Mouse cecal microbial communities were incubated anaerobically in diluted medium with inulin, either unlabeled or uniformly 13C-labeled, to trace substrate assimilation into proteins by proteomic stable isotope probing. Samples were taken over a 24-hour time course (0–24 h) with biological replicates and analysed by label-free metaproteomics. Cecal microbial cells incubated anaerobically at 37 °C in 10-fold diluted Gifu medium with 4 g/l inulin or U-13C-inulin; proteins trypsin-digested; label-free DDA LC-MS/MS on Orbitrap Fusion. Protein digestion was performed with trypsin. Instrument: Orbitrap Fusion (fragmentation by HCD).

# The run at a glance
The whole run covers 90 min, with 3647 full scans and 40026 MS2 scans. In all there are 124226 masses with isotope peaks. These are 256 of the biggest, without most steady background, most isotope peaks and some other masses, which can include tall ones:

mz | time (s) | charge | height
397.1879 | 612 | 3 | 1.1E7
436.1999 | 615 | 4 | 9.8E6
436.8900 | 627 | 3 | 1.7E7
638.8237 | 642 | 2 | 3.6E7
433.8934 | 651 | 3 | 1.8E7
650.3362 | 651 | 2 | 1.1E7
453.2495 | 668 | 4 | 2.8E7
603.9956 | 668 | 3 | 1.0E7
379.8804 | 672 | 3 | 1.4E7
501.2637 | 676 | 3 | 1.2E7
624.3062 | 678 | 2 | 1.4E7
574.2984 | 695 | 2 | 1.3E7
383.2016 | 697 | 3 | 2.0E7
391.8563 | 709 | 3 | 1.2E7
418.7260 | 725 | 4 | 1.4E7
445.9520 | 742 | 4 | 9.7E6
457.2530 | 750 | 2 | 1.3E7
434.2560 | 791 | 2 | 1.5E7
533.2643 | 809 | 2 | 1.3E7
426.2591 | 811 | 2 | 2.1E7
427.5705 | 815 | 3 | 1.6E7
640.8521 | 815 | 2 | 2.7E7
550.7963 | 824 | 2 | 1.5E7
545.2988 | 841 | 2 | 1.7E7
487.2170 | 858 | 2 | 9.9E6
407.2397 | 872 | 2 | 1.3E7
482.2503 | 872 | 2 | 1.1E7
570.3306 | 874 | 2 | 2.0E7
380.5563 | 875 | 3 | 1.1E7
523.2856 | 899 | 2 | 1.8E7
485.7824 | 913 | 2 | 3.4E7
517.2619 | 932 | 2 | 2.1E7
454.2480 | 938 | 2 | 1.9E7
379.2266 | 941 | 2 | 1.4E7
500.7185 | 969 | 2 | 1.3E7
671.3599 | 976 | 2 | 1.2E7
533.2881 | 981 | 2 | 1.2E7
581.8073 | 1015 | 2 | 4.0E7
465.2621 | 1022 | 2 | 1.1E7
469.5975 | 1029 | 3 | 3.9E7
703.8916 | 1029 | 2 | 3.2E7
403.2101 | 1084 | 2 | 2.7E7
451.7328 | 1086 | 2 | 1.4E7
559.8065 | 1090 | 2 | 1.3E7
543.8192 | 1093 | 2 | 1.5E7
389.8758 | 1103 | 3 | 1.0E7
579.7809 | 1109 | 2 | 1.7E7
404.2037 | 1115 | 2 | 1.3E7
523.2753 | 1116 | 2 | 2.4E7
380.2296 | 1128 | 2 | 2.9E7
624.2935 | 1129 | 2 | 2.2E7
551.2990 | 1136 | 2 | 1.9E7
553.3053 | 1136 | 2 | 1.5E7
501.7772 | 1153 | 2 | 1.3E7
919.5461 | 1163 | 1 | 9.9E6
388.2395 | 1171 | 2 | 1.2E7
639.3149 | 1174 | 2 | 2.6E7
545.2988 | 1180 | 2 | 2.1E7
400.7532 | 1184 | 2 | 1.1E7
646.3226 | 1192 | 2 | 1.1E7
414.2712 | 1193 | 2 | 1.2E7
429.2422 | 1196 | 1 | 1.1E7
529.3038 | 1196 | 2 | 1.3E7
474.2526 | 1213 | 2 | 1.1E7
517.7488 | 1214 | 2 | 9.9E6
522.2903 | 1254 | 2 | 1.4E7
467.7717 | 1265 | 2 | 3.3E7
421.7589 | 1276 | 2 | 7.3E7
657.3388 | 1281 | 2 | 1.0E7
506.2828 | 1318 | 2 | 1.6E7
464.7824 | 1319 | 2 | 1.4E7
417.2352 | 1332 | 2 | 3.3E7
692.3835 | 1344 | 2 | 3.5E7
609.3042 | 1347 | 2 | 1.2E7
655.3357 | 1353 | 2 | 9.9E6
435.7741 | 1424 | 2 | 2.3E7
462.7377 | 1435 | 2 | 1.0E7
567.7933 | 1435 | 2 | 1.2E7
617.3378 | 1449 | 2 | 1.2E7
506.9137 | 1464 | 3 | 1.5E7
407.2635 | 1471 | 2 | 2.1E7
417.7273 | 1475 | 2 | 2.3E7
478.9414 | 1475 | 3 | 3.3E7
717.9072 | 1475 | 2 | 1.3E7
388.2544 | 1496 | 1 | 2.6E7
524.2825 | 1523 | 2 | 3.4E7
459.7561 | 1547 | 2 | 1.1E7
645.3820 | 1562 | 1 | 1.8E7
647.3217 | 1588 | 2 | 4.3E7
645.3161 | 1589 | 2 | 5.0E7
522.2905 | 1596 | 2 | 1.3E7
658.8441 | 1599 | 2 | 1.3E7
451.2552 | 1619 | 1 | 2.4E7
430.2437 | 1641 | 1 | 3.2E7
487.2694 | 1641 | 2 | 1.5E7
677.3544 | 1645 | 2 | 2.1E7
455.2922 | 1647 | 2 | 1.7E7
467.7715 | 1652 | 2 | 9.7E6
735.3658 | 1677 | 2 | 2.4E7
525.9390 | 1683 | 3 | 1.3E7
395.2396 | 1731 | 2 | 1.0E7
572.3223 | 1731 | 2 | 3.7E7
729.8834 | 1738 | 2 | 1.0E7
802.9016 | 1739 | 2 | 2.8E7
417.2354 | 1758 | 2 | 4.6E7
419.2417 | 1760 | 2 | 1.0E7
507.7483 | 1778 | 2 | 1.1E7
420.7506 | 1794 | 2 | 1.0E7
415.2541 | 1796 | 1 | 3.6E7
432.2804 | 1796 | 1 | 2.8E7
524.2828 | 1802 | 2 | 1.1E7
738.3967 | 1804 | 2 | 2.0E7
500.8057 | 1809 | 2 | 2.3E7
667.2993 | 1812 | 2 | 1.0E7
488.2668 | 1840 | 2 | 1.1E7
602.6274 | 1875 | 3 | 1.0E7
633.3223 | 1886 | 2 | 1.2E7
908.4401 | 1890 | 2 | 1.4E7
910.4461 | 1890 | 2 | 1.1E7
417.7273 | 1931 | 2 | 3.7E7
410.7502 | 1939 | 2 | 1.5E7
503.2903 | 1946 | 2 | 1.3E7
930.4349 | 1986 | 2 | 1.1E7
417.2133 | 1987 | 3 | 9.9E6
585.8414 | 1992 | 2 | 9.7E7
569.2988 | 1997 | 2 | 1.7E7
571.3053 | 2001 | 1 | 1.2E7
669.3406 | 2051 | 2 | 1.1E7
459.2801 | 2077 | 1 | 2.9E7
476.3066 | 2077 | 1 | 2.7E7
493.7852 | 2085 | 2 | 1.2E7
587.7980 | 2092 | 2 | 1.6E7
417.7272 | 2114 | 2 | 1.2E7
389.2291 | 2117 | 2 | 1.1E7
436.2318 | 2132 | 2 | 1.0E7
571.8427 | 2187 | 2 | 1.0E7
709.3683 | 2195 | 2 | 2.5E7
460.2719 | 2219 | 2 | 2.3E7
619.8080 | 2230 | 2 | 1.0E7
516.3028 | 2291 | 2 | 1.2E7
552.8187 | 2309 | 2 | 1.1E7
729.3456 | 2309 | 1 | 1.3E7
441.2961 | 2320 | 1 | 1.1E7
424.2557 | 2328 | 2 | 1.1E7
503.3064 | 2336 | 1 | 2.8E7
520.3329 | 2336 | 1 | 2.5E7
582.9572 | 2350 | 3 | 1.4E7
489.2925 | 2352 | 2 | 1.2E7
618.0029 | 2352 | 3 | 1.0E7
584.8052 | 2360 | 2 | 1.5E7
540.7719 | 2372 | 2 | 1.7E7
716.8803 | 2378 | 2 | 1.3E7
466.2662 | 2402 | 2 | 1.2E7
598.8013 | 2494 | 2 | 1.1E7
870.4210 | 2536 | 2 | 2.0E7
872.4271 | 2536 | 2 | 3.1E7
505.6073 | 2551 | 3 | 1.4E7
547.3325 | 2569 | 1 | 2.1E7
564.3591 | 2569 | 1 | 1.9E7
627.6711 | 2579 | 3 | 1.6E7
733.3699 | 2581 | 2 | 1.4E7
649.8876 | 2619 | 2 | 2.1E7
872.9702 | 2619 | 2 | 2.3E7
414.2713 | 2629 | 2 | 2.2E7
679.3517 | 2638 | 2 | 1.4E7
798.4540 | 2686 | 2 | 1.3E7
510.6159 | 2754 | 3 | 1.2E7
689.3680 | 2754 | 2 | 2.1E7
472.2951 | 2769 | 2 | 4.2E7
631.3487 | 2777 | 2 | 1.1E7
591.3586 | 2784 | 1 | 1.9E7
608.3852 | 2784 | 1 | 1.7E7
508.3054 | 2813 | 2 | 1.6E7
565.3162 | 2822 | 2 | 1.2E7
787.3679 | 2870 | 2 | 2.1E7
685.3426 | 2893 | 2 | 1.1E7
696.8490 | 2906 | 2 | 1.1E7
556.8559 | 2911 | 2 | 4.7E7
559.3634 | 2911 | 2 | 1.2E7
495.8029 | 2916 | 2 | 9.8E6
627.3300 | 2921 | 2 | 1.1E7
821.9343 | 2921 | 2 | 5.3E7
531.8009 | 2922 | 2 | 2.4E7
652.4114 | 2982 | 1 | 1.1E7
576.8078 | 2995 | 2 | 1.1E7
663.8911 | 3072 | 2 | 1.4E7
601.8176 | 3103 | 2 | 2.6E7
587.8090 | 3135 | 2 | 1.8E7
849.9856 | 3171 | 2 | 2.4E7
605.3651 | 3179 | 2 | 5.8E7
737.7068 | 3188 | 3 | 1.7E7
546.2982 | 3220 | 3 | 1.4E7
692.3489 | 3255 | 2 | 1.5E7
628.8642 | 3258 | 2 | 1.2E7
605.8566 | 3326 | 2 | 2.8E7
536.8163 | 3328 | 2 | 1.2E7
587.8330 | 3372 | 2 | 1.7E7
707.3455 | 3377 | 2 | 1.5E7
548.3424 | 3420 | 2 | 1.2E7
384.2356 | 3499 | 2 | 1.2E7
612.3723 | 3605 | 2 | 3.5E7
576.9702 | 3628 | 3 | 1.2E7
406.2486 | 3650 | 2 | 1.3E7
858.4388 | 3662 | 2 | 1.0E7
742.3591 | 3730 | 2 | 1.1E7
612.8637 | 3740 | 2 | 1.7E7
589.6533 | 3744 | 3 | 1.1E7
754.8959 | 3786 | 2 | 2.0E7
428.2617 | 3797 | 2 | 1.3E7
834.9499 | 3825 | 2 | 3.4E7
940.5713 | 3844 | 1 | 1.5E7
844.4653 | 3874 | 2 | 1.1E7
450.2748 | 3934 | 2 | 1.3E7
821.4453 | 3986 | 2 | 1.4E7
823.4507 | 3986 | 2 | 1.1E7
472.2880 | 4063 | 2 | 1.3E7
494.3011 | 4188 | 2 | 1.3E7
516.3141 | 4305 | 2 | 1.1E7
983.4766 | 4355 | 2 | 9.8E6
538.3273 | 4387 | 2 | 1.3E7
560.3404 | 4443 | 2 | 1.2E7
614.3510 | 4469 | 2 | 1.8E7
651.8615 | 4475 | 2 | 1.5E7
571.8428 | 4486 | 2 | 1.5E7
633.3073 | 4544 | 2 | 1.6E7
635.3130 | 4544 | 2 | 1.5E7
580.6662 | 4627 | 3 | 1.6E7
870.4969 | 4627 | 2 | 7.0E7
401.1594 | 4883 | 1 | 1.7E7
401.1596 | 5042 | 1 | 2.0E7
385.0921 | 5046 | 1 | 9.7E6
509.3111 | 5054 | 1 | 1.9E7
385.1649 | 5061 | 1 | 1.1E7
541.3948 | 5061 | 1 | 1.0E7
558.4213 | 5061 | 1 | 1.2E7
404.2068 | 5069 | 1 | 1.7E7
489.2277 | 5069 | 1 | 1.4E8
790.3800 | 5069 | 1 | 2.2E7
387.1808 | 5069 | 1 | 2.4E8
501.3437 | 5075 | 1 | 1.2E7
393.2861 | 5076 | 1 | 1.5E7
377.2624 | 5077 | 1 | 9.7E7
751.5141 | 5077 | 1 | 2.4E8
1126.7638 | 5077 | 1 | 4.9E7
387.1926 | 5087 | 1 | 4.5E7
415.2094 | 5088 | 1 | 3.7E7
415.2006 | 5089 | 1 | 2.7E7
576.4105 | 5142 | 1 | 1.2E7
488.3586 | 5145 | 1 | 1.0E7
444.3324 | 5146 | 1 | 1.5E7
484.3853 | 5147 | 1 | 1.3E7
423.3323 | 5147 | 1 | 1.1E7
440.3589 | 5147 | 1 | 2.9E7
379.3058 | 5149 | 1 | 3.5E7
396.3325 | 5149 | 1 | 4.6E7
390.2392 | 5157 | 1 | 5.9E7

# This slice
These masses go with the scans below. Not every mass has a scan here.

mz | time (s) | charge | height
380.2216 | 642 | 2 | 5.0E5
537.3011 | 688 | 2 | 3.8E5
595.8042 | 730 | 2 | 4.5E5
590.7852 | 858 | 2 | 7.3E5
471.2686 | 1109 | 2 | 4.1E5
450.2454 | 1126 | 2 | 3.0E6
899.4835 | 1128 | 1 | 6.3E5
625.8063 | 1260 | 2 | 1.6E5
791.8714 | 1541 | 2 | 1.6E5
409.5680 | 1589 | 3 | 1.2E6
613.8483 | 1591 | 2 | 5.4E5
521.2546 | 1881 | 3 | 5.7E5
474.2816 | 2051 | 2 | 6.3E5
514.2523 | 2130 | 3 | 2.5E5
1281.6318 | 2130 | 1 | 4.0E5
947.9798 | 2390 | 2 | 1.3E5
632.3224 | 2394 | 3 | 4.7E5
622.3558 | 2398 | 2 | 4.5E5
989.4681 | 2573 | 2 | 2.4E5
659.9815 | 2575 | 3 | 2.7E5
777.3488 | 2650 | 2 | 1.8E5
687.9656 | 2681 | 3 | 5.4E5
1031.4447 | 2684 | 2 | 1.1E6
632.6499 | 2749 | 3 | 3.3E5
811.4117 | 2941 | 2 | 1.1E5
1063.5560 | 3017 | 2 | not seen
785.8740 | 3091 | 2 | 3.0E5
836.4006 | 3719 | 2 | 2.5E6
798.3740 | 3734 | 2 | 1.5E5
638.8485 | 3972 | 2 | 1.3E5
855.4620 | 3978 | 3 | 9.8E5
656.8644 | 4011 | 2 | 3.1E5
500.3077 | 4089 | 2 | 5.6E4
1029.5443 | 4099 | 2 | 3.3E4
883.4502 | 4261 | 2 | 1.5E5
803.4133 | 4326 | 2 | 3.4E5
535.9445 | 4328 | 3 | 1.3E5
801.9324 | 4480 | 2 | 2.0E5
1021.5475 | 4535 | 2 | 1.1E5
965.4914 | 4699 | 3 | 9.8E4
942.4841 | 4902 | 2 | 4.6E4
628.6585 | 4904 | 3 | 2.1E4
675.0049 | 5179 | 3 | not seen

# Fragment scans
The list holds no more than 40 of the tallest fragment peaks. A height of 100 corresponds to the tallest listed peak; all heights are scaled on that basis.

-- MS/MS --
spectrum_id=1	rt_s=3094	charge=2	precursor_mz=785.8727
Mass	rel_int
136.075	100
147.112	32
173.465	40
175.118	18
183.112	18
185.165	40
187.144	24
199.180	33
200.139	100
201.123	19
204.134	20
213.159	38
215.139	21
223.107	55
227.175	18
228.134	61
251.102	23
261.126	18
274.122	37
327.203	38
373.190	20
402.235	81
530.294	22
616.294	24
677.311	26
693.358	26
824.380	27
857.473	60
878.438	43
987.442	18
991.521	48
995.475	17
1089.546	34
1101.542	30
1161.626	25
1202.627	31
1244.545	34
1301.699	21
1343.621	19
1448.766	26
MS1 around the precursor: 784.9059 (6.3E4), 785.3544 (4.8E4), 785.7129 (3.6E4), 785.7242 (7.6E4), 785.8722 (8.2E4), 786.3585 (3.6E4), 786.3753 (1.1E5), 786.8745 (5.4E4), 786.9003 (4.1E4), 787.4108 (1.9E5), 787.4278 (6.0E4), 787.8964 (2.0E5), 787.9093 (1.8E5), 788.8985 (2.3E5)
Interpretation: NLVEQYFTQEN(+0.98)GK (85%) / NLVEQYFTQ(+0.98)ENGK (5%)
These differ only in where the modification sits.
Annotated peaks, assuming the first: {"imm Y": 136.075, "y1": 147.112, "a2": 200.139, "y2": 204.134, "b2": 228.134, "b3": 327.203, "y6": 677.311, "y7": 824.380, "y8": 987.442, "b8": 995.475, "y10": 1244.545, "y11": 1343.621}

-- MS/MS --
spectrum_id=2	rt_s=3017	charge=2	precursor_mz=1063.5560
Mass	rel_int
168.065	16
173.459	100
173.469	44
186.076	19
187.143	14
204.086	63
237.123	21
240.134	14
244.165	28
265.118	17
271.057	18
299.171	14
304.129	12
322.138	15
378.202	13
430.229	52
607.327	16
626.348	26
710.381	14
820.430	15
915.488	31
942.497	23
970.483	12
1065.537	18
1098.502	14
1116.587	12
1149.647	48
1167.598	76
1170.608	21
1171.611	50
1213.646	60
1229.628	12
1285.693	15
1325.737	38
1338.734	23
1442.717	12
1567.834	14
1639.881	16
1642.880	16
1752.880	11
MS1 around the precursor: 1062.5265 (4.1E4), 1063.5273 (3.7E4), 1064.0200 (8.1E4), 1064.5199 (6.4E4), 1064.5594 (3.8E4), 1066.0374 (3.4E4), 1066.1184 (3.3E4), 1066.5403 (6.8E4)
Interpretation: LANAELTMIPQNTTPVPADK with an M+2 precursor (80%)
Annotated peaks: {"b3": 299.171, "y4": 430.229, "y6": 626.348, "y18²⁺": 970.483, "y11": 1167.598}

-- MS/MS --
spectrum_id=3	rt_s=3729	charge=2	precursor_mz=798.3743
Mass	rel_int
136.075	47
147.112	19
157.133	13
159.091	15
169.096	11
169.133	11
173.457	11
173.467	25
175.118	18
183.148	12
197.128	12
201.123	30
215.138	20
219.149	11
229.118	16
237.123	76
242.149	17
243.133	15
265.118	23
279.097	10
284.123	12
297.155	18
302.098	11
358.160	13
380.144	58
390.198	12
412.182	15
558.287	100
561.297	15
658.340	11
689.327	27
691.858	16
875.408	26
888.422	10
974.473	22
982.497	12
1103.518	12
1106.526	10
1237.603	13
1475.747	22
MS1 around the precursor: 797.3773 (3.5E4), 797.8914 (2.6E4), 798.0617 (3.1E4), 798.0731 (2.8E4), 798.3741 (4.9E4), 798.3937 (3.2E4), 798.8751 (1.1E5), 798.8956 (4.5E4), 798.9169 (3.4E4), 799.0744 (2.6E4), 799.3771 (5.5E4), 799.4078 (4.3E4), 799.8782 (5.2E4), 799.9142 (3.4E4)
Interpretation: TYDLEVWMPAQDK (99%)
Annotated peaks: {"imm Y": 136.075, "y1": 147.112, "imm W": 159.091, "int. PA": 169.096, "int. DL-CO": 201.123, "int. LE-CO": 215.138, "int. DL": 229.118, "a2": 237.123, "int. LE": 243.133, "b2": 265.118, "int. YD": 279.097, "int. PAQ": 297.155, "int. DLE": 358.160, "b3": 380.144, "y3": 390.198, "int. PAQD": 412.182, "y5": 558.287, "y6": 689.327, "y7": 875.408, "y8": 974.473, "y9": 1103.518}

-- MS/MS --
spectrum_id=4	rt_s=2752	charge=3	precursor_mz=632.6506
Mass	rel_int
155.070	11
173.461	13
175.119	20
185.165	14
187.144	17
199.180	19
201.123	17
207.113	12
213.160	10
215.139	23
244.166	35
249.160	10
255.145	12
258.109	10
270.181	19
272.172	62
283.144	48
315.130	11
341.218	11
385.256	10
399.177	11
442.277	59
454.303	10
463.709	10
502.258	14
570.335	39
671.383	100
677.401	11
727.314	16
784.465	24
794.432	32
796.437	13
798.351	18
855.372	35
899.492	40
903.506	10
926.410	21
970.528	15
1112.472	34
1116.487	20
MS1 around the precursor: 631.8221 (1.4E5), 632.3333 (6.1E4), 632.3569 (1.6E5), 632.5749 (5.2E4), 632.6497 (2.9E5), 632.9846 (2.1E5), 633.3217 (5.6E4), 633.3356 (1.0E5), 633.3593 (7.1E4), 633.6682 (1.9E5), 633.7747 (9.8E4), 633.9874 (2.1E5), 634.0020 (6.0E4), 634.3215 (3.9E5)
Interpretation: NFHN(+0.98)GGVAGAADITQGLPR (90%)
Annotated peaks: {"y1": 175.119, "int. IT-CO": 187.144, "int. IT": 215.139, "y2-NH3": 255.145, "int. AAD": 258.109, "y2": 272.172, "int. GAAD": 315.130, "y3": 385.256, "b3": 399.177, "y4": 442.277, "b10²⁺": 463.709, "y5": 570.335, "y6": 671.383, "b7": 727.314, "y7": 784.465, "b8": 798.351, "b9": 855.372, "y8": 899.492, "b10": 926.410, "y9": 970.528, "b12": 1112.472}

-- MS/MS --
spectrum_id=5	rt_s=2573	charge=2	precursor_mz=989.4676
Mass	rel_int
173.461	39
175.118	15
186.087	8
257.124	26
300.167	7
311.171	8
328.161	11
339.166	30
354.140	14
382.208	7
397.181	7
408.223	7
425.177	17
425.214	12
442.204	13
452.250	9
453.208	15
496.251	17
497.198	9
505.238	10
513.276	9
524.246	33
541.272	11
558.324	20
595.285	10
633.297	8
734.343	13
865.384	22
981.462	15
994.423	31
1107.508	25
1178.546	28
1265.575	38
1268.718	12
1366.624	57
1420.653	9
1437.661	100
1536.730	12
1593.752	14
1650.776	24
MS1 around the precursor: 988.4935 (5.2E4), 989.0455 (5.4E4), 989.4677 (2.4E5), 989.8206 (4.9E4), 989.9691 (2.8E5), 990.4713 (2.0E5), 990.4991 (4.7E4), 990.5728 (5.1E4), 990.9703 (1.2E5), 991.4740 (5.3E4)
Interpretation: AANAGGVATSALEMTQNSER (99%)
Annotated peaks: {"y1": 175.118, "int. AN": 186.087, "b3": 257.124, "a4": 300.167, "b4": 328.161, "b6-NH3": 425.177, "b6": 442.204, "y4": 505.238, "a7": 513.276, "b7-NH3": 524.246, "b7": 541.272, "b8-NH3": 595.285, "y5": 633.297, "y6": 734.343, "y7": 865.384, "y8": 994.423, "y9": 1107.508, "y10": 1178.546, "y11": 1265.575, "y12": 1366.624, "y13": 1437.661, "y14": 1536.730, "y15": 1593.752, "y16": 1650.776}

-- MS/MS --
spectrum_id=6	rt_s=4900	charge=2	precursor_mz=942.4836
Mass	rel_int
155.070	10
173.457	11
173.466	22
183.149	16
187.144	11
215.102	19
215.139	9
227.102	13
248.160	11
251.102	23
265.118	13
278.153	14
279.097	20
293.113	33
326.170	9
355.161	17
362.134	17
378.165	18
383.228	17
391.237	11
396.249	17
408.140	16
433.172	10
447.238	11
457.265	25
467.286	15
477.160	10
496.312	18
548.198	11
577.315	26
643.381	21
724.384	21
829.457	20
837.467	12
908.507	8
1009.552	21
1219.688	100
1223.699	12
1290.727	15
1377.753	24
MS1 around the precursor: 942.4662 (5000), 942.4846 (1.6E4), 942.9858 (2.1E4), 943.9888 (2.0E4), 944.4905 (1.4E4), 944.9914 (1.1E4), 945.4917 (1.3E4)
Interpretation: VDYESAPITALFWIMK (99%)
Annotated peaks: {"b2": 215.102, "y2": 278.153, "b3": 378.165, "int. APIT": 383.228, "y3": 391.237, "int. DYE": 408.140, "int. LFW": 447.238, "int. PITAL": 496.312, "y4": 577.315, "int. PITALF": 643.381, "y5": 724.384, "y6": 837.467, "y7": 908.507, "y8": 1009.552, "y10": 1219.688, "y11": 1290.727, "y12": 1377.753}

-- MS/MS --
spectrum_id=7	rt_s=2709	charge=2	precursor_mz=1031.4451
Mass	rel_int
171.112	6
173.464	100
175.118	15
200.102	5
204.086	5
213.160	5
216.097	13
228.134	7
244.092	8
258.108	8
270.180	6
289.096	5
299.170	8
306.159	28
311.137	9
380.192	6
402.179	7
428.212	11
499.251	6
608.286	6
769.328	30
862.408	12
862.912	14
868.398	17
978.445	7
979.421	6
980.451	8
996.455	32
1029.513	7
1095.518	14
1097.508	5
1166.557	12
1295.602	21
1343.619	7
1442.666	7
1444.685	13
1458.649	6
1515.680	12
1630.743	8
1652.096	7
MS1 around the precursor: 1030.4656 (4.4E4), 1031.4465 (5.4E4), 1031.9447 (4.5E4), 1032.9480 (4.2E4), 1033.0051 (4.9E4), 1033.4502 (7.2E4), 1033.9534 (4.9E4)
Interpretation: TNESDGYEAVQVGYQDMR (99%)
Annotated peaks: {"int. AV": 171.112, "y1": 175.118, "b2": 216.097, "int. VQ": 228.134, "int. NE": 244.092, "int. AVQ": 299.170, "y2": 306.159, "int. EAVQ": 428.212, "y6": 769.328, "y7": 868.398, "y8-H2O": 978.445, "y8-NH3": 979.421, "y8": 996.455, "y9": 1095.518, "y10": 1166.557, "y11": 1295.602, "y13": 1515.680}

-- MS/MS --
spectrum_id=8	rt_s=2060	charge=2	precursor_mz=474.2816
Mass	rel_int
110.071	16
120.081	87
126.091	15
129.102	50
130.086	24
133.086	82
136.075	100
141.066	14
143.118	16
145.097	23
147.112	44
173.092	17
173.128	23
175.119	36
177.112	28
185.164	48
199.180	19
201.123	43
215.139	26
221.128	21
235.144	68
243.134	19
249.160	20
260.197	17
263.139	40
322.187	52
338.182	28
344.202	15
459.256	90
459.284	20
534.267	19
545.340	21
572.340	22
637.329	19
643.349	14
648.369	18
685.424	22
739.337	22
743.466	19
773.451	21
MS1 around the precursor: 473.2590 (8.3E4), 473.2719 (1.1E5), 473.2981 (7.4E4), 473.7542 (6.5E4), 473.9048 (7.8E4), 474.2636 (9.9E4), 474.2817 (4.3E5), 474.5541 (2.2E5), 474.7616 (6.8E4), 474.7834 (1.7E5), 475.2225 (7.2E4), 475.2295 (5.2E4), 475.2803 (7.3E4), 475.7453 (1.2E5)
Interpretation: VYLLPGTGK (99%)
Annotated peaks: {"y1-H2O": 129.102, "y1-NH3": 130.086, "imm Y": 136.075, "y1": 147.112, "y4-NH3²⁺": 173.092, "y5-H2O²⁺": 221.128, "a2": 235.144, "b2": 263.139, "y5": 459.256, "y6": 572.340, "y7": 685.424}

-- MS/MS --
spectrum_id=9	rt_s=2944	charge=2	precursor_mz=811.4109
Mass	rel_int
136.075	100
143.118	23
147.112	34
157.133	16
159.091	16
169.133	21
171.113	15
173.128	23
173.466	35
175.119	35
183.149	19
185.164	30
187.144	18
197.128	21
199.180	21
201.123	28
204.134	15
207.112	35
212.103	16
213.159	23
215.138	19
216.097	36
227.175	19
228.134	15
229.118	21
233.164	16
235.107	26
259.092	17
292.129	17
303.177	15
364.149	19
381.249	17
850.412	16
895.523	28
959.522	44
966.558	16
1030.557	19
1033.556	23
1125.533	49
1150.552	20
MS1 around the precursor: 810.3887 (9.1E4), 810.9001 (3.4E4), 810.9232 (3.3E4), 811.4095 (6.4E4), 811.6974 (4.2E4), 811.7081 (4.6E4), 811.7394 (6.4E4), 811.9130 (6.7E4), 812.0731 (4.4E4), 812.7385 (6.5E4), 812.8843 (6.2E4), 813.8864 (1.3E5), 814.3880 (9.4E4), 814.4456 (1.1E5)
Interpretation: AYEEVAPILEAM(+15.99)AAK (90%)
Annotated peaks: {"imm Y": 136.075, "y1": 147.112, "y2-NH3": 201.123, "a2": 207.112, "b2": 235.107, "b3": 364.149, "int. VAPI": 381.249, "y9-CH4SO": 895.523, "y9": 959.522, "y10-CH4SO": 966.558, "y10": 1030.557}

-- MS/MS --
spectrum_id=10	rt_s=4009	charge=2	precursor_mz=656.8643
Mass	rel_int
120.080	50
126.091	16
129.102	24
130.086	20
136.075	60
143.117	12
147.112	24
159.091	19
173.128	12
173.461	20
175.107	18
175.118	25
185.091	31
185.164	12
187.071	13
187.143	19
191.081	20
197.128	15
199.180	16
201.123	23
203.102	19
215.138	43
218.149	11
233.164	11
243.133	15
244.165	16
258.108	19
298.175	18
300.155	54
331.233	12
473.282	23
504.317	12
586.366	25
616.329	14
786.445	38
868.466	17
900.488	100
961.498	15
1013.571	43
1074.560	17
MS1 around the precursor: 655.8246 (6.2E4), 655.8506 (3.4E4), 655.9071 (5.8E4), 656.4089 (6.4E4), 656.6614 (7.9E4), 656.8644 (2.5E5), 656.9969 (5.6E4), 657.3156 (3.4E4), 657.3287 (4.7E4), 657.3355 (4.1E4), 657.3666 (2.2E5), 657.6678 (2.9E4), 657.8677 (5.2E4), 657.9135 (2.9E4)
Interpretation: ADILNEALNIAR (99%)
Annotated peaks: {"y1": 175.118, "b2": 187.071, "b3": 300.155, "y4": 473.282, "y5": 586.366, "y7": 786.445, "y8": 900.488, "y9": 1013.571}

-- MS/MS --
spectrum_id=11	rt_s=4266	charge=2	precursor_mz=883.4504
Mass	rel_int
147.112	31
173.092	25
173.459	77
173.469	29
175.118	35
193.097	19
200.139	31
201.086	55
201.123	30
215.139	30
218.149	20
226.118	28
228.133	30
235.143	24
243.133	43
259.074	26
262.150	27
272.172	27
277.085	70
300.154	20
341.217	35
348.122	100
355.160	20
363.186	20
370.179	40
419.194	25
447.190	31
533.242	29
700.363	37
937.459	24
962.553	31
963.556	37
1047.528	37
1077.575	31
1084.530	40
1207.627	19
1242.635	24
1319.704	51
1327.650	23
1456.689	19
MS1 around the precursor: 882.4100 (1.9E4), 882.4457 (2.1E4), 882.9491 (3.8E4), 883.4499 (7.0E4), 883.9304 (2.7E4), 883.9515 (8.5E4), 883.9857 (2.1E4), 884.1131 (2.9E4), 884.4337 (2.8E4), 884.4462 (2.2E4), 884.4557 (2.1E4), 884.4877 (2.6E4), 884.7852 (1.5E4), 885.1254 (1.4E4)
Interpretation: M(+15.99)EAVLEDPYILITDK (99%)
Annotated peaks: {"y1": 147.112, "b2-H2O": 259.074, "b2": 277.085, "int. EAV": 300.154, "b3": 348.122, "y3": 363.186, "a4": 419.194, "b4": 447.190, "y8": 962.553, "y8 13C": 963.556, "y9": 1077.575, "y11": 1319.704}

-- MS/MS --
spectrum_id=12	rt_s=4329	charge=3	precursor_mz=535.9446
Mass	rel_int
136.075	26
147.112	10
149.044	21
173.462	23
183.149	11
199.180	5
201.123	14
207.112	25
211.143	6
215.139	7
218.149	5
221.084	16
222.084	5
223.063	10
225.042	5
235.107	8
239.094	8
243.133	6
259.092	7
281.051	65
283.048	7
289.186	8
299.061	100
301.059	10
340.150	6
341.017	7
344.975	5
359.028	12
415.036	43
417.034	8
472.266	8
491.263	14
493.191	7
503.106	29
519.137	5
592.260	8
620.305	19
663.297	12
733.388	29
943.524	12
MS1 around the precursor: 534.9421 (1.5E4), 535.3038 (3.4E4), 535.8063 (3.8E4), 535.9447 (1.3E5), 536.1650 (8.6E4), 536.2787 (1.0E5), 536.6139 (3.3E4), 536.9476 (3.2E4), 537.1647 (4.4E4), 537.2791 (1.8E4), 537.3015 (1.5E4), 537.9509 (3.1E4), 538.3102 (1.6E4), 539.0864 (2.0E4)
Against scan 9, the neutral mass is about 16.00 Da lighter. Recurring here: that scan's b2 and y1. Shifted by that mass: that scan's y9 to 943.524.
Interpretation: AYEEVAPILEAMAAK (99%)
Annotated peaks: {"imm Y": 136.075, "y1": 147.112, "y2-NH3": 201.123, "a2": 207.112, "y2": 218.149, "b2": 235.107, "y3": 289.186, "y9²⁺": 472.266, "y5": 491.263, "b4": 493.191, "b5": 592.260, "y6": 620.305, "b6": 663.297, "y7": 733.388, "y9": 943.524}

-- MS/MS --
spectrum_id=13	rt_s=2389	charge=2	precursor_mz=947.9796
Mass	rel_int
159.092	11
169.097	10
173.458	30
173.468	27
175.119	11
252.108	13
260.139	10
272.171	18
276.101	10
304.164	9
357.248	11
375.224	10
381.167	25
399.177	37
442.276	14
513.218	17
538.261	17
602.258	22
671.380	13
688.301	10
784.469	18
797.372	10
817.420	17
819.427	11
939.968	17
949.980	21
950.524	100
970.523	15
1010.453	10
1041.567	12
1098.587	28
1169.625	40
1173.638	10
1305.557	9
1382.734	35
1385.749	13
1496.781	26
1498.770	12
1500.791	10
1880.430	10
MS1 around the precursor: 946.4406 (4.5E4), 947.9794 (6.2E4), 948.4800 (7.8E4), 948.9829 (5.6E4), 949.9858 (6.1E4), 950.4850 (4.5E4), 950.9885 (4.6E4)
Relative to scan 4, the neutral mass is about 0.99 Da lighter. Recurring here: scan 4's b3, y1, y2, y4, y6, y7 and y9. Moved by the same mass: scan 4's b8 to 797.372.
Interpretation: NFHNGGVAGAADITQGLPR (99%)
Annotated peaks: {"y1": 175.119, "int. HN": 252.108, "y2": 272.171, "b3-H2O": 381.167, "b3": 399.177, "y4": 442.276, "b4": 513.218, "y6": 671.380, "y7": 784.469, "b8": 797.372, "y17²⁺": 817.420, "y9": 970.523, "y10": 1041.567, "y11": 1098.587, "y12": 1169.625, "y15": 1382.734, "y16": 1496.781}

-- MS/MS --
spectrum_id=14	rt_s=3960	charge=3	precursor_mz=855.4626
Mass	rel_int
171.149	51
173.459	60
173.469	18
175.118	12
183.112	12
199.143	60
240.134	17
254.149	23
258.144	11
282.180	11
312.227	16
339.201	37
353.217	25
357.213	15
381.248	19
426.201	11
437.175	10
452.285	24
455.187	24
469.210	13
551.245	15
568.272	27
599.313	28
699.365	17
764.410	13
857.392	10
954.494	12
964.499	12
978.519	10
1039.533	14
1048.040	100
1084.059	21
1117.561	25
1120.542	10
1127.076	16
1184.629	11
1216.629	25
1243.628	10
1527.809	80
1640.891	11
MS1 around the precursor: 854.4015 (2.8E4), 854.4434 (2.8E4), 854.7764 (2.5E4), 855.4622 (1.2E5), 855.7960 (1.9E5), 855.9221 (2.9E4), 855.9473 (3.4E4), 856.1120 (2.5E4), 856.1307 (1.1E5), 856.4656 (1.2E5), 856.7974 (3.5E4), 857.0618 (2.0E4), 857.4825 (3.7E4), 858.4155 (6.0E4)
Interpretation: VVISAPAGNDLPTIVYNVNHETLK (90%)
Annotated peaks: {"a2": 171.149, "b2": 199.143, "int. APA": 240.134, "b3": 312.227, "b4-H2O": 381.248, "b5-H2O": 452.285, "int. PAGND": 455.187, "int. PAGNDL": 568.272, "y13²⁺": 764.410, "y8": 954.494, "y19-NH3²⁺": 1039.533, "y19²⁺": 1048.040, "y9": 1117.561, "y21²⁺": 1127.076, "y10": 1216.629, "y13": 1527.809, "y14": 1640.891}

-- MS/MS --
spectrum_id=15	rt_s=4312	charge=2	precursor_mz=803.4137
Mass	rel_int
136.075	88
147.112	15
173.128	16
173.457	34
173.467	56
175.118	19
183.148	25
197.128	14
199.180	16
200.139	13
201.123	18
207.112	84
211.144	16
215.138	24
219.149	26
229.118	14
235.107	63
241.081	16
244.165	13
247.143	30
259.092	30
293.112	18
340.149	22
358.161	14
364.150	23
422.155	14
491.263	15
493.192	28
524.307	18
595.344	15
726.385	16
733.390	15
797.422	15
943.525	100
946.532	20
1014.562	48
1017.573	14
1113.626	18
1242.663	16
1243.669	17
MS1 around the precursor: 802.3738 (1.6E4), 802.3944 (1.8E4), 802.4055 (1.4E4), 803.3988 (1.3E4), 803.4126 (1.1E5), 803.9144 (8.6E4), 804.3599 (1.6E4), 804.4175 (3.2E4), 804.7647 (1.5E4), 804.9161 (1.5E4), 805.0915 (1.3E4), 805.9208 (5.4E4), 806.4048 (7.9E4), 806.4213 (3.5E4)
The same neutral mass as scan 12, at another charge and at about the same time. The peaks in common include scan 12's b2, b4, y1, y5, y7 and y9.
Interpretation: AYEEVAPILEAMAAK (99%)
Annotated peaks: {"imm Y": 136.075, "y1": 147.112, "int. PI-CO": 183.148, "y2-H2O": 200.139, "y2-NH3": 201.123, "a2": 207.112, "int. PI": 211.144, "int. EV": 229.118, "b2": 235.107, "int. EE-H2O": 241.081, "int. EE": 259.092, "int. YE": 293.112, "int. EEV-H2O": 340.149, "int. EEV": 358.161, "b3": 364.150, "int. YEE": 422.155, "y5": 491.263, "b4": 493.192, "int. PILEA": 524.307, "y7": 733.390, "y9": 943.525, "y10": 1014.562, "y11": 1113.626, "y12": 1242.663, "y12 13C": 1243.669}

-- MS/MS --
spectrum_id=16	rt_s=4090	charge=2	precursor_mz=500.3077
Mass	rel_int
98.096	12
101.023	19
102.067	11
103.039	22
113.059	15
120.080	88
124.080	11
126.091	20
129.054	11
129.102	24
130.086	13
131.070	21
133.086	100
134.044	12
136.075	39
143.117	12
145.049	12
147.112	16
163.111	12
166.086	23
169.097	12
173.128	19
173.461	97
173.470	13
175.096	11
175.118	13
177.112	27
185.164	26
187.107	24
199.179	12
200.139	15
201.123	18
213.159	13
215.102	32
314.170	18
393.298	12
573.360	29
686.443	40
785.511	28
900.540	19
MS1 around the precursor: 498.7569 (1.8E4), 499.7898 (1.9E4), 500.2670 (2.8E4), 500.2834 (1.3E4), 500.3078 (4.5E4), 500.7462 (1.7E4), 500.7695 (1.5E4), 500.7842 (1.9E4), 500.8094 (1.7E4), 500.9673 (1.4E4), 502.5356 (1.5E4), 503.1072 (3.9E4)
Interpretation: VDVIAELLK (99%)
Annotated peaks: {"y1-H2O": 129.102, "y1-NH3": 130.086, "y1": 147.112, "a2": 187.107, "b2": 215.102, "b3": 314.170, "y5": 573.360, "y6": 686.443, "y7": 785.511, "y8": 900.540}

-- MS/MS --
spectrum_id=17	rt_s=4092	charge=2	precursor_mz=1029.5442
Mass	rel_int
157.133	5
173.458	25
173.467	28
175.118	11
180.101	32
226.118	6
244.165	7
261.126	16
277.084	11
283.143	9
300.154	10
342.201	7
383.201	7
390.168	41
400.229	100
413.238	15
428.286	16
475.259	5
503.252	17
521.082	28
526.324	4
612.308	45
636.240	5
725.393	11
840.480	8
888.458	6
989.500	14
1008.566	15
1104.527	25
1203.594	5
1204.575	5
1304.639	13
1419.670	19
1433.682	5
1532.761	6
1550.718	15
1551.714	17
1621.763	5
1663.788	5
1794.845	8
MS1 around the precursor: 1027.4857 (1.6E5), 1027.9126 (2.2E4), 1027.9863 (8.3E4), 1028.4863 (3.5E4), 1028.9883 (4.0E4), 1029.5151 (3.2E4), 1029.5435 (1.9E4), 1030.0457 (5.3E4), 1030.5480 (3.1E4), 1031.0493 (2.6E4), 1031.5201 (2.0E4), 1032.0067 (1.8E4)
Interpretation: LLDAIVDYM(+15.99)PAPTDVPAIK (90%)
Annotated peaks: {"b3": 342.201, "b4": 413.238, "y4": 428.286, "b5": 526.324, "y8": 840.480, "y10": 1008.566, "y13": 1433.682, "y14": 1532.761}

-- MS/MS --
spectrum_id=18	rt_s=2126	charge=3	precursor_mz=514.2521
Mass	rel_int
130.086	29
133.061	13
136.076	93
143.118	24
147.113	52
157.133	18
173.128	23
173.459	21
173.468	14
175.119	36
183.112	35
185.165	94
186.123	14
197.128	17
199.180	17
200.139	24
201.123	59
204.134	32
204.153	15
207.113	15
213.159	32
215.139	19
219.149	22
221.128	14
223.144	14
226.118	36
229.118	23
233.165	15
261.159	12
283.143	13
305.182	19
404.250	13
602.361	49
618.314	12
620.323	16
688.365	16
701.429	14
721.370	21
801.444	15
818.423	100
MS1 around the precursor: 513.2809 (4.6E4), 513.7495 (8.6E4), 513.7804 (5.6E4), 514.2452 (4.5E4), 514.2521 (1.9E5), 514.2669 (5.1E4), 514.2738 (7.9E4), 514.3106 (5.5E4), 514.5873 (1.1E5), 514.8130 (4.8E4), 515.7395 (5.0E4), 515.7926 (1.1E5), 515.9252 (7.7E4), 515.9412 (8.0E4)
Interpretation: PQFYFHTTDVTGK (99%)
Annotated peaks: {"y1-NH3": 130.086, "imm Y": 136.076, "y1": 147.113, "y2-H2O": 186.123, "y2": 204.134, "b2": 226.118, "y3": 305.182, "y4": 404.250, "y6": 620.323, "y7": 721.370}

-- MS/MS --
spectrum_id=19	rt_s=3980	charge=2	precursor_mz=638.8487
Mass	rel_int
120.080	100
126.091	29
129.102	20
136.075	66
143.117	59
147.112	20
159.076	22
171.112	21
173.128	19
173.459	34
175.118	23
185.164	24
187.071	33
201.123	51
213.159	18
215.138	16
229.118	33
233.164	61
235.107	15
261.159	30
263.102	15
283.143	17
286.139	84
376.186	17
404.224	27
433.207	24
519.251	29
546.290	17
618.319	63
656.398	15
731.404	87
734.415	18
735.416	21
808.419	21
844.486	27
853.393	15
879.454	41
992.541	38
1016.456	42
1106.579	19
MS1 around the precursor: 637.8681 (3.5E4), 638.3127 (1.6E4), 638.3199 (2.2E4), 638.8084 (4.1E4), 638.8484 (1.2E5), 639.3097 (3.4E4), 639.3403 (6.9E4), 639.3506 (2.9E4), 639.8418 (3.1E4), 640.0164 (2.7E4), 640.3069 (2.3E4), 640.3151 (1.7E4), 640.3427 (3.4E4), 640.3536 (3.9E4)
Interpretation: GIDFLLVDTAGR (99%)
Annotated peaks: {"imm F": 120.080, "a2": 143.117, "b2": 171.112, "y1": 175.118, "int. LV-CO": 185.164, "int. ID-CO": 201.123, "int. LV": 213.159, "int. ID": 229.118, "int. FL-CO": 233.164, "int. DF-CO": 235.107, "int. FL": 261.159, "int. DF": 263.102, "b3": 286.139, "int. IDF": 376.186, "y4": 404.224, "b4": 433.207, "y5": 519.251, "b5": 546.290, "y6": 618.319, "y7": 731.404, "y8": 844.486, "y10": 1106.579}

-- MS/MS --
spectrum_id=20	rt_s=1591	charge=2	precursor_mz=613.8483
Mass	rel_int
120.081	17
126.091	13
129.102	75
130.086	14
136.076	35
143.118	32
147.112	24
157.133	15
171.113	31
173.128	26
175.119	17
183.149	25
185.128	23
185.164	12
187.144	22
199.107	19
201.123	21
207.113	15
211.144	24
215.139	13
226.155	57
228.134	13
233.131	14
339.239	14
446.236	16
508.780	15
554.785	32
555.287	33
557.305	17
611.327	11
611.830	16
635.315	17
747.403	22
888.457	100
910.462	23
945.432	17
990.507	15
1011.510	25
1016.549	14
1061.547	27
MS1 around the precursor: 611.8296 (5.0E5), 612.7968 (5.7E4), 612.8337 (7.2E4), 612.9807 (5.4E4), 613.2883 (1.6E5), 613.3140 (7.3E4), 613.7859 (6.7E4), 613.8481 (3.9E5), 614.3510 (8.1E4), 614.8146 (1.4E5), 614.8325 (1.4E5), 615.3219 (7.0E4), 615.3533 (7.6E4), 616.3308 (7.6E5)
Interpretation: IPKPGVPESFR (99%)
Annotated peaks: {"imm F": 120.081, "y1": 175.119, "a2": 183.149, "b2": 211.144, "b3": 339.239, "y9²⁺": 508.780, "y10²⁺": 557.305, "y5": 635.315, "y8": 888.457, "y9": 1016.549}

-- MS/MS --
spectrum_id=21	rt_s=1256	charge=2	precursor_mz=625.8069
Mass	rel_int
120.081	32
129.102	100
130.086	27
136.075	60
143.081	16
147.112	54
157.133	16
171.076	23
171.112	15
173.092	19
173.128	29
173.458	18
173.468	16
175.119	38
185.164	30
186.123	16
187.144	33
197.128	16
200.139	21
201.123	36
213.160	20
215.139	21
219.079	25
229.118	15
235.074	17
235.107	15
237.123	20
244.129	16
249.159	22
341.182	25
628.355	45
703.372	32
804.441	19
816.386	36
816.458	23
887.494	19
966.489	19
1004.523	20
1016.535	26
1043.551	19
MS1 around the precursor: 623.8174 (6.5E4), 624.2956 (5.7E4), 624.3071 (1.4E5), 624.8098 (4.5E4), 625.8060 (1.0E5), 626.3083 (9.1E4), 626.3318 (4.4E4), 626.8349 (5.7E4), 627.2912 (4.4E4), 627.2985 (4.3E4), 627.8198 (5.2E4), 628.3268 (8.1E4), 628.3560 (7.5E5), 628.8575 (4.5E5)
Interpretation: SM(+15.99)EAISEQALR (90%)
Annotated peaks: {"b2-CH4SO": 171.076, "y1": 175.119, "b2": 235.074, "y6": 703.372, "y7": 816.458, "y8": 887.494, "y9": 1016.535}

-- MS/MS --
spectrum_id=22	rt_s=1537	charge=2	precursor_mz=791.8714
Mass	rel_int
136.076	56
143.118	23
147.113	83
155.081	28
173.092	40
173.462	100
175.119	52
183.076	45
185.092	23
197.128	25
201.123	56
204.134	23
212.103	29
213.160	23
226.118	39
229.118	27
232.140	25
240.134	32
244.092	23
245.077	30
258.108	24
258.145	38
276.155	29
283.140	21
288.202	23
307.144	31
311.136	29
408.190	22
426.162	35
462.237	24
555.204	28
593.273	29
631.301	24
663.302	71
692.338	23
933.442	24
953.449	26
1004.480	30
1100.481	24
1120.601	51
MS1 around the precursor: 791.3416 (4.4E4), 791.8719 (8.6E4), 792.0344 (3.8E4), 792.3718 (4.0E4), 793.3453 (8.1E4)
Interpretation: IGSPQM(+15.99)NFVNATC(+57.02)K (99%)
Annotated peaks: {"a2": 143.118, "y1": 147.113, "b3-H2O": 240.134, "b3": 258.145, "y2": 307.144, "y3": 408.190, "y5": 593.273, "y11-CH4SO²⁺": 631.301, "y11²⁺": 663.302, "y6": 692.338, "y8": 953.449, "y9": 1100.481}

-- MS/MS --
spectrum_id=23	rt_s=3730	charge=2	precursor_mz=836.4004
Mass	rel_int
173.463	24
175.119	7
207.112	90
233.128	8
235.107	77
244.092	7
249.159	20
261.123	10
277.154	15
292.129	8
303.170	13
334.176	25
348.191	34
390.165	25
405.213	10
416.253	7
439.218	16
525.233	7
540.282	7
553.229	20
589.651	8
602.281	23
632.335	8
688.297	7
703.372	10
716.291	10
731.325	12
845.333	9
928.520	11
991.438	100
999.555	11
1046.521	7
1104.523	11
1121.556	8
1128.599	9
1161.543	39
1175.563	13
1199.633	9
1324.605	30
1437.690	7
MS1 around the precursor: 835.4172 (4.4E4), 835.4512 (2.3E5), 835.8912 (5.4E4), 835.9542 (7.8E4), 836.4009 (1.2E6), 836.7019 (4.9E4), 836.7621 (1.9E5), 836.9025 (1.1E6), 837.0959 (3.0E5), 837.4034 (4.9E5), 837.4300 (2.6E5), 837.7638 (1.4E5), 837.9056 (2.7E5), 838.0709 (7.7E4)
Interpretation: AYIYGLPYEYYEK (99%)
Annotated peaks: {"a2": 207.112, "int. PY-CO": 233.128, "b2": 235.107, "int. YI-CO": 249.159, "int. PY": 261.123, "int. YI": 277.154, "int. IYG": 334.176, "b3": 348.191, "int. PYE": 390.165, "y3": 439.218, "int. PYEY": 553.229, "y4": 602.281, "int. PYEYY": 716.291, "y5": 731.325, "int. PYEYYE": 845.333, "y7": 991.438, "y8": 1104.523, "y9": 1161.543, "y10": 1324.605, "y11": 1437.690}

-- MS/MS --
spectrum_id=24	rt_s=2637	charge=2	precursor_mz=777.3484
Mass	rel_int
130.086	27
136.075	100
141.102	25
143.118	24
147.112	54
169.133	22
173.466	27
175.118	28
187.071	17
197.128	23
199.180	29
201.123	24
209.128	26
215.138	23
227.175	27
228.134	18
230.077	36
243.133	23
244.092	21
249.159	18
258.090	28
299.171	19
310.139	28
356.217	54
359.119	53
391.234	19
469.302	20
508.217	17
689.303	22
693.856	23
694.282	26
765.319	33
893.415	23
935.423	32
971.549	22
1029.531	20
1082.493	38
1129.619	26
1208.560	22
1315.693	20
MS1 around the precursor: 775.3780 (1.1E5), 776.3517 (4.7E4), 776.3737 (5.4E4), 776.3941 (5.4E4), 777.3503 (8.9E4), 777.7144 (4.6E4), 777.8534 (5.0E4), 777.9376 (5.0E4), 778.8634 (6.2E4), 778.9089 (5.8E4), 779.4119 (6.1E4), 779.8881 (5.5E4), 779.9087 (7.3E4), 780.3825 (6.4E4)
Interpretation: DNEIFGIAGESGC(+57.02)GK (99%)
Annotated peaks: {"y1-NH3": 130.086, "y1": 147.112, "b2": 230.077, "int. GIAG": 299.171, "b3": 359.119, "y5": 508.217, "y7": 694.282, "y8": 765.319, "y10": 935.423, "y11": 1082.493}

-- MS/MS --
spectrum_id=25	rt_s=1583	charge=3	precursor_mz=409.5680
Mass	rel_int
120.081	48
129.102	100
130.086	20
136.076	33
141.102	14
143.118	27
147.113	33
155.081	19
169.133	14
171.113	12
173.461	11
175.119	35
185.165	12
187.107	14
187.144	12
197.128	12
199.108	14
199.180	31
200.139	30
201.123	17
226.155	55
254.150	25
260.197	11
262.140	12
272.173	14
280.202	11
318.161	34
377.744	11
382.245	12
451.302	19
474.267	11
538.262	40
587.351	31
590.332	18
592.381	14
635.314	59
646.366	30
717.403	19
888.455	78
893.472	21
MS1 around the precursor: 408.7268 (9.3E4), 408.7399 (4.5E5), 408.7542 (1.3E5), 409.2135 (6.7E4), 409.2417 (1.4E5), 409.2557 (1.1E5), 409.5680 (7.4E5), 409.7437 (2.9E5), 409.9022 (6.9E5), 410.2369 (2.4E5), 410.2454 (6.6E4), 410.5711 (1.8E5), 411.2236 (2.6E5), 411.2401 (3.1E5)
Same neutral mass as scan 20, at another charge and at about the same time. The peaks in common include that scan's y1, y5 and y8.
Interpretation: IPKPGVPESFR (90%)
Annotated peaks: {"imm F": 120.081, "y1": 175.119, "int. PGV": 254.150, "y5²⁺": 318.161, "int. KPGV": 382.245, "y4": 538.262, "b6": 592.381, "y5": 635.314, "y8": 888.455}

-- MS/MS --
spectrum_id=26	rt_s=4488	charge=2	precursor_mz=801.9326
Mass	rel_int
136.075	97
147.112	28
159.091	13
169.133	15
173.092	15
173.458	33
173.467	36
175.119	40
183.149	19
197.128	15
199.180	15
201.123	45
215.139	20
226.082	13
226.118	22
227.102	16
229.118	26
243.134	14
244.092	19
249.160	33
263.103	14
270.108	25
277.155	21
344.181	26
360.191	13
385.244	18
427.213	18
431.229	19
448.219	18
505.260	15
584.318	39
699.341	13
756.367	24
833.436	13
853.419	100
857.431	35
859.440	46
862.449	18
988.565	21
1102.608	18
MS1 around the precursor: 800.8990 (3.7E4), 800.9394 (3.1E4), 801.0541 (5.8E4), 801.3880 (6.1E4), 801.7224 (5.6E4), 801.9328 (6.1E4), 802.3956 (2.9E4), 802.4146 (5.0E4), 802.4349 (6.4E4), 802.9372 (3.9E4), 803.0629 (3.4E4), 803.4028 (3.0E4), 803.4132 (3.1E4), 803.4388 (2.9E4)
Interpretation: DLGTEVTAVLVGSDVK (90%)
Annotated peaks: {"y1": 147.112, "a2": 201.123, "b2": 229.118, "y3-NH3": 344.181, "y5": 505.260, "y10": 988.565}

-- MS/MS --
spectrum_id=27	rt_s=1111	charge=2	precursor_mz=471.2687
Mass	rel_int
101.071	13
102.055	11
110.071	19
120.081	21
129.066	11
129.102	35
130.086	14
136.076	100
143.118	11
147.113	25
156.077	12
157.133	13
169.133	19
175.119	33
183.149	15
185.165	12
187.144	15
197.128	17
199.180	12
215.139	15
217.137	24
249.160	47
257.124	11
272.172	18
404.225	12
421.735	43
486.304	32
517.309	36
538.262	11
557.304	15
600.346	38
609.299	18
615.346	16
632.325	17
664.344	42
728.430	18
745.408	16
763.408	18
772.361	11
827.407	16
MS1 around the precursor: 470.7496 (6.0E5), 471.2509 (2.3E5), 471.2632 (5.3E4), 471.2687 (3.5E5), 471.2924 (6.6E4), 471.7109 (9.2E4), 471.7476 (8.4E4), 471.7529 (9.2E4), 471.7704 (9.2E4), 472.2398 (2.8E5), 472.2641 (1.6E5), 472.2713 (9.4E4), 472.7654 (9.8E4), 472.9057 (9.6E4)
Interpretation: VPLEEVAGK (99%)
Annotated peaks: {"imm E": 102.055, "y1-H2O": 129.102, "y1-NH3": 130.086, "y1": 147.113, "a2": 169.133, "b2": 197.128, "y8²⁺": 421.735, "y6": 632.325, "y7": 745.408}

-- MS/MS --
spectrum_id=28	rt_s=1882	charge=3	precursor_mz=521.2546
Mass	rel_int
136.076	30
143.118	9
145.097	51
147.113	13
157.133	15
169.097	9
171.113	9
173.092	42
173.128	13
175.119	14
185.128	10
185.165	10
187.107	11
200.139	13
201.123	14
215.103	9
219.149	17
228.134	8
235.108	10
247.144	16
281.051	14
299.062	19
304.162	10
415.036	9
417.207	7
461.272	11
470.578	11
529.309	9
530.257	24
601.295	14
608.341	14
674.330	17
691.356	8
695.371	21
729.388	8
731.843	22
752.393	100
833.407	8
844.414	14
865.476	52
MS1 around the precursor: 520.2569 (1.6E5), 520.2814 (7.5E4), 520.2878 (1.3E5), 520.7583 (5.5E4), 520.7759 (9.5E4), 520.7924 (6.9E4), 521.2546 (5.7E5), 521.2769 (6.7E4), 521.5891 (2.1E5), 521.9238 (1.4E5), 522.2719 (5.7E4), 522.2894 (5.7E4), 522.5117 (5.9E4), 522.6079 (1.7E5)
Interpretation: VDFENIDKAPEER (99%)
Annotated peaks: {"y1": 175.119, "a2": 187.107, "b2": 215.103, "y2": 304.162, "y4": 530.257, "y5": 601.295, "y11²⁺": 674.330, "y6": 729.388, "y12²⁺": 731.843, "y7": 844.414}

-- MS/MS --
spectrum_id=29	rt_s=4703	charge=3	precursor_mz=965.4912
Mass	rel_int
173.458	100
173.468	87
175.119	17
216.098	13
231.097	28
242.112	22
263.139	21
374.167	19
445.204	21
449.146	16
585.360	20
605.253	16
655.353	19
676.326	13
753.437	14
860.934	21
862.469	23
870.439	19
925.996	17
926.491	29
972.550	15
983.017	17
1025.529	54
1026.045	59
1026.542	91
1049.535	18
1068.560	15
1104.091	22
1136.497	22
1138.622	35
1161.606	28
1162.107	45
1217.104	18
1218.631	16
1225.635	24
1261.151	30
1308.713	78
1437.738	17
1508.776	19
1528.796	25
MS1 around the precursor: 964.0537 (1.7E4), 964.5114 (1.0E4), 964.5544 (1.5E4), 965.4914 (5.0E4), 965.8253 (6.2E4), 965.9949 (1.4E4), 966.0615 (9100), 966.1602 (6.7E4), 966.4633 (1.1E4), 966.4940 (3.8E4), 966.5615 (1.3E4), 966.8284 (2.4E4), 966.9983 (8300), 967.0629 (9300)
Interpretation: not identified

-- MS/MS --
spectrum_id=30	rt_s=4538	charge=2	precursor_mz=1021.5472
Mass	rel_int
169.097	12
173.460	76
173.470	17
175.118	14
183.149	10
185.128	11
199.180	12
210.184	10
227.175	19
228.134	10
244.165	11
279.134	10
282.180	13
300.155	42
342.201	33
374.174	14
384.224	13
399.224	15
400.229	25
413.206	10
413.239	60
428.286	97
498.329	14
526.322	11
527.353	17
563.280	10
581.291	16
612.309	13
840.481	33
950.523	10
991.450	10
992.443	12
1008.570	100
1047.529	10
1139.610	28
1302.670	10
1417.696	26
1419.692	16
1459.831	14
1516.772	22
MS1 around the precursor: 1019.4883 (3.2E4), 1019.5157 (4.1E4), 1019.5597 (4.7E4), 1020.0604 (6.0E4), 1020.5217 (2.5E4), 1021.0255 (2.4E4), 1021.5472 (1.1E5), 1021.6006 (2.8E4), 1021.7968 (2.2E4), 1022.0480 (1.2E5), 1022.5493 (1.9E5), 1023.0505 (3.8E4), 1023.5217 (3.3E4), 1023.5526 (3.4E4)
Against scan 17, this peptide measures about 15.99 Da lighter. The peaks in common include that scan's b3, b4, b5, y4, y8 and y10. Shifted by that mass: scan 17's y13 to 1417.696, y14 to 1516.772.
Interpretation: LLDAIVDYMPAPTDVPAIK (99%)
Annotated peaks: {"int. PA": 169.097, "int. AI": 185.128, "a2": 199.180, "b2": 227.175, "int. PAI": 282.180, "int. LDA": 300.155, "b3": 342.201, "int. DAIV": 399.224, "int. PTDV": 413.206, "b4": 413.239, "y4": 428.286, "a5": 498.329, "b5": 526.322, "y5": 527.353, "int. PAPTDV": 581.291, "y8": 840.481, "y10": 1008.570, "y11": 1139.610, "y12": 1302.670, "y13": 1417.696, "y14": 1516.772}

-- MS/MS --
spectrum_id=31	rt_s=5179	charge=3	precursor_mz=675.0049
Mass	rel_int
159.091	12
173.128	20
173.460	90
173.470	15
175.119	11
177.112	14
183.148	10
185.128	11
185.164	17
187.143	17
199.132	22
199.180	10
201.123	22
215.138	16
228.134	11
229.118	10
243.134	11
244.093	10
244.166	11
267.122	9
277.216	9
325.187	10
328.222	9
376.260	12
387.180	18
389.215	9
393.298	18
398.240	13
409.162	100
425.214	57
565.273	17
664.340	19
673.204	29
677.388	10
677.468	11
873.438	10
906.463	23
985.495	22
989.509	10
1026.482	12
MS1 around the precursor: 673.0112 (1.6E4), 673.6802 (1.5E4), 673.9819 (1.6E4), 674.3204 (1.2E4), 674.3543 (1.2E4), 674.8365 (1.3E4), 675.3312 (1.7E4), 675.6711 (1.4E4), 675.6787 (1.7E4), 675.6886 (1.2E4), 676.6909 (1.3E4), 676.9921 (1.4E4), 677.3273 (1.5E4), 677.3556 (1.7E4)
Interpretation: unknown

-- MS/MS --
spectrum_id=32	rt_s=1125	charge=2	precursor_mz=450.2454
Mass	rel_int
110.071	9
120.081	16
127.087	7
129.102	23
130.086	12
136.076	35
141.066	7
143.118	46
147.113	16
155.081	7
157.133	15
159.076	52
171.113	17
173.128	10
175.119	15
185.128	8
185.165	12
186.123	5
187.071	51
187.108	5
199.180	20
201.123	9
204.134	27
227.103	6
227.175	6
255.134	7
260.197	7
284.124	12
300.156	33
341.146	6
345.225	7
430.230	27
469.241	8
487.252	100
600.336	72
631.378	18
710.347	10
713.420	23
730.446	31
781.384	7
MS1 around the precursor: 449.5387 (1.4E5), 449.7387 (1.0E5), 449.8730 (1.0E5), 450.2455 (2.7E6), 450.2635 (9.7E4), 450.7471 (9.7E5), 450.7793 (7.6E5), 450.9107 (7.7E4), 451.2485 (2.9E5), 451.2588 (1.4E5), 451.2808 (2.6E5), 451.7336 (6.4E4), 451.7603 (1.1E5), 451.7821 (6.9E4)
Interpretation: DALLGPEGK (99%)
Annotated peaks: {"int. GP-CO": 127.087, "y1-H2O": 129.102, "y1-NH3": 130.086, "int. LG-CO": 143.118, "y1": 147.113, "int. GP": 155.081, "int. AL-CO": 157.133, "a2": 159.076, "int. LG": 171.113, "int. AL": 185.128, "y2-H2O": 186.123, "b2": 187.071, "y2-NH3": 187.108, "int. LL-CO": 199.180, "y2": 204.134, "int. PE": 227.103, "int. LL": 227.175, "int. GPE": 284.124, "b3": 300.156, "int. GPEG": 341.146, "y4": 430.230, "y5-H2O": 469.241, "y5": 487.252, "y6": 600.336, "y7": 713.420}

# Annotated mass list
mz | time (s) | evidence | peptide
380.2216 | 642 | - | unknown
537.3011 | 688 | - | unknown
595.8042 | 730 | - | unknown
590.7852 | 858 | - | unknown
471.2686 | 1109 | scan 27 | VPLEEVAGK
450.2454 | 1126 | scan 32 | DALLGPEGK
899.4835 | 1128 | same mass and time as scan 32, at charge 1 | DALLGPEGK
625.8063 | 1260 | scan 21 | SM(+15.99)EAISEQALR
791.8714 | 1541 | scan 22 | IGSPQM(+15.99)NFVNATC(+57.02)K
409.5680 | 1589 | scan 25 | IPKPGVPESFR
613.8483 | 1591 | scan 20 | IPKPGVPESFR
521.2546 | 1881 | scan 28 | VDFENIDKAPEER
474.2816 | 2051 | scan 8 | VYLLPGTGK
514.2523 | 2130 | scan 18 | PQFYFHTTDVTGK
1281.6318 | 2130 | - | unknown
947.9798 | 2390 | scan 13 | NFHNGGVAGAADITQGLPR
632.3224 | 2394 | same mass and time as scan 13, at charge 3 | NFHNGGVAGAADITQGLPR
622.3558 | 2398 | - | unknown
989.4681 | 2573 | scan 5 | AANAGGVATSALEMTQNSER
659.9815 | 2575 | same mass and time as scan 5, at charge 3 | AANAGGVATSALEMTQNSER
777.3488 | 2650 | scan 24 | DNEIFGIAGESGC(+57.02)GK
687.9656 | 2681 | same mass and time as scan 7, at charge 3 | TNESDGYEAVQVGYQDMR
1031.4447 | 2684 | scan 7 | TNESDGYEAVQVGYQDMR
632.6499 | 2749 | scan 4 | NFHN(+0.98)GGVAGAADITQGLPR
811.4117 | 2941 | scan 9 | AYEEVAPILEAM(+15.99)AAK
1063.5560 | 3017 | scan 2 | LANAELTMIPQNTTPVPADK with an M+2 precursor (uncertain)
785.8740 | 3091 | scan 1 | NLVEQYFTQEN(+0.98)GK (site uncertain)
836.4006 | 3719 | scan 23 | AYIYGLPYEYYEK
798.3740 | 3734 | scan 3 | TYDLEVWMPAQDK
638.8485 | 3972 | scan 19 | GIDFLLVDTAGR
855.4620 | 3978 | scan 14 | VVISAPAGNDLPTIVYNVNHETLK
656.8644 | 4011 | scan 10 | ADILNEALNIAR
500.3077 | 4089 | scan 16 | VDVIAELLK
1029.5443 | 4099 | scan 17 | LLDAIVDYM(+15.99)PAPTDVPAIK
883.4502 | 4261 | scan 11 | M(+15.99)EAVLEDPYILITDK
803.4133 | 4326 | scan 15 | AYEEVAPILEAMAAK
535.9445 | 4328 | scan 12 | AYEEVAPILEAMAAK
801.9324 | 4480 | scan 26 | DLGTEVTAVLVGSDVK
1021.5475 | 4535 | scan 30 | LLDAIVDYMPAPTDVPAIK
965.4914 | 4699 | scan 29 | unknown
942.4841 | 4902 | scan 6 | VDYESAPITALFWIMK
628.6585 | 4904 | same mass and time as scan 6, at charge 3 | VDYESAPITALFWIMK
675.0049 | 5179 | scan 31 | unknown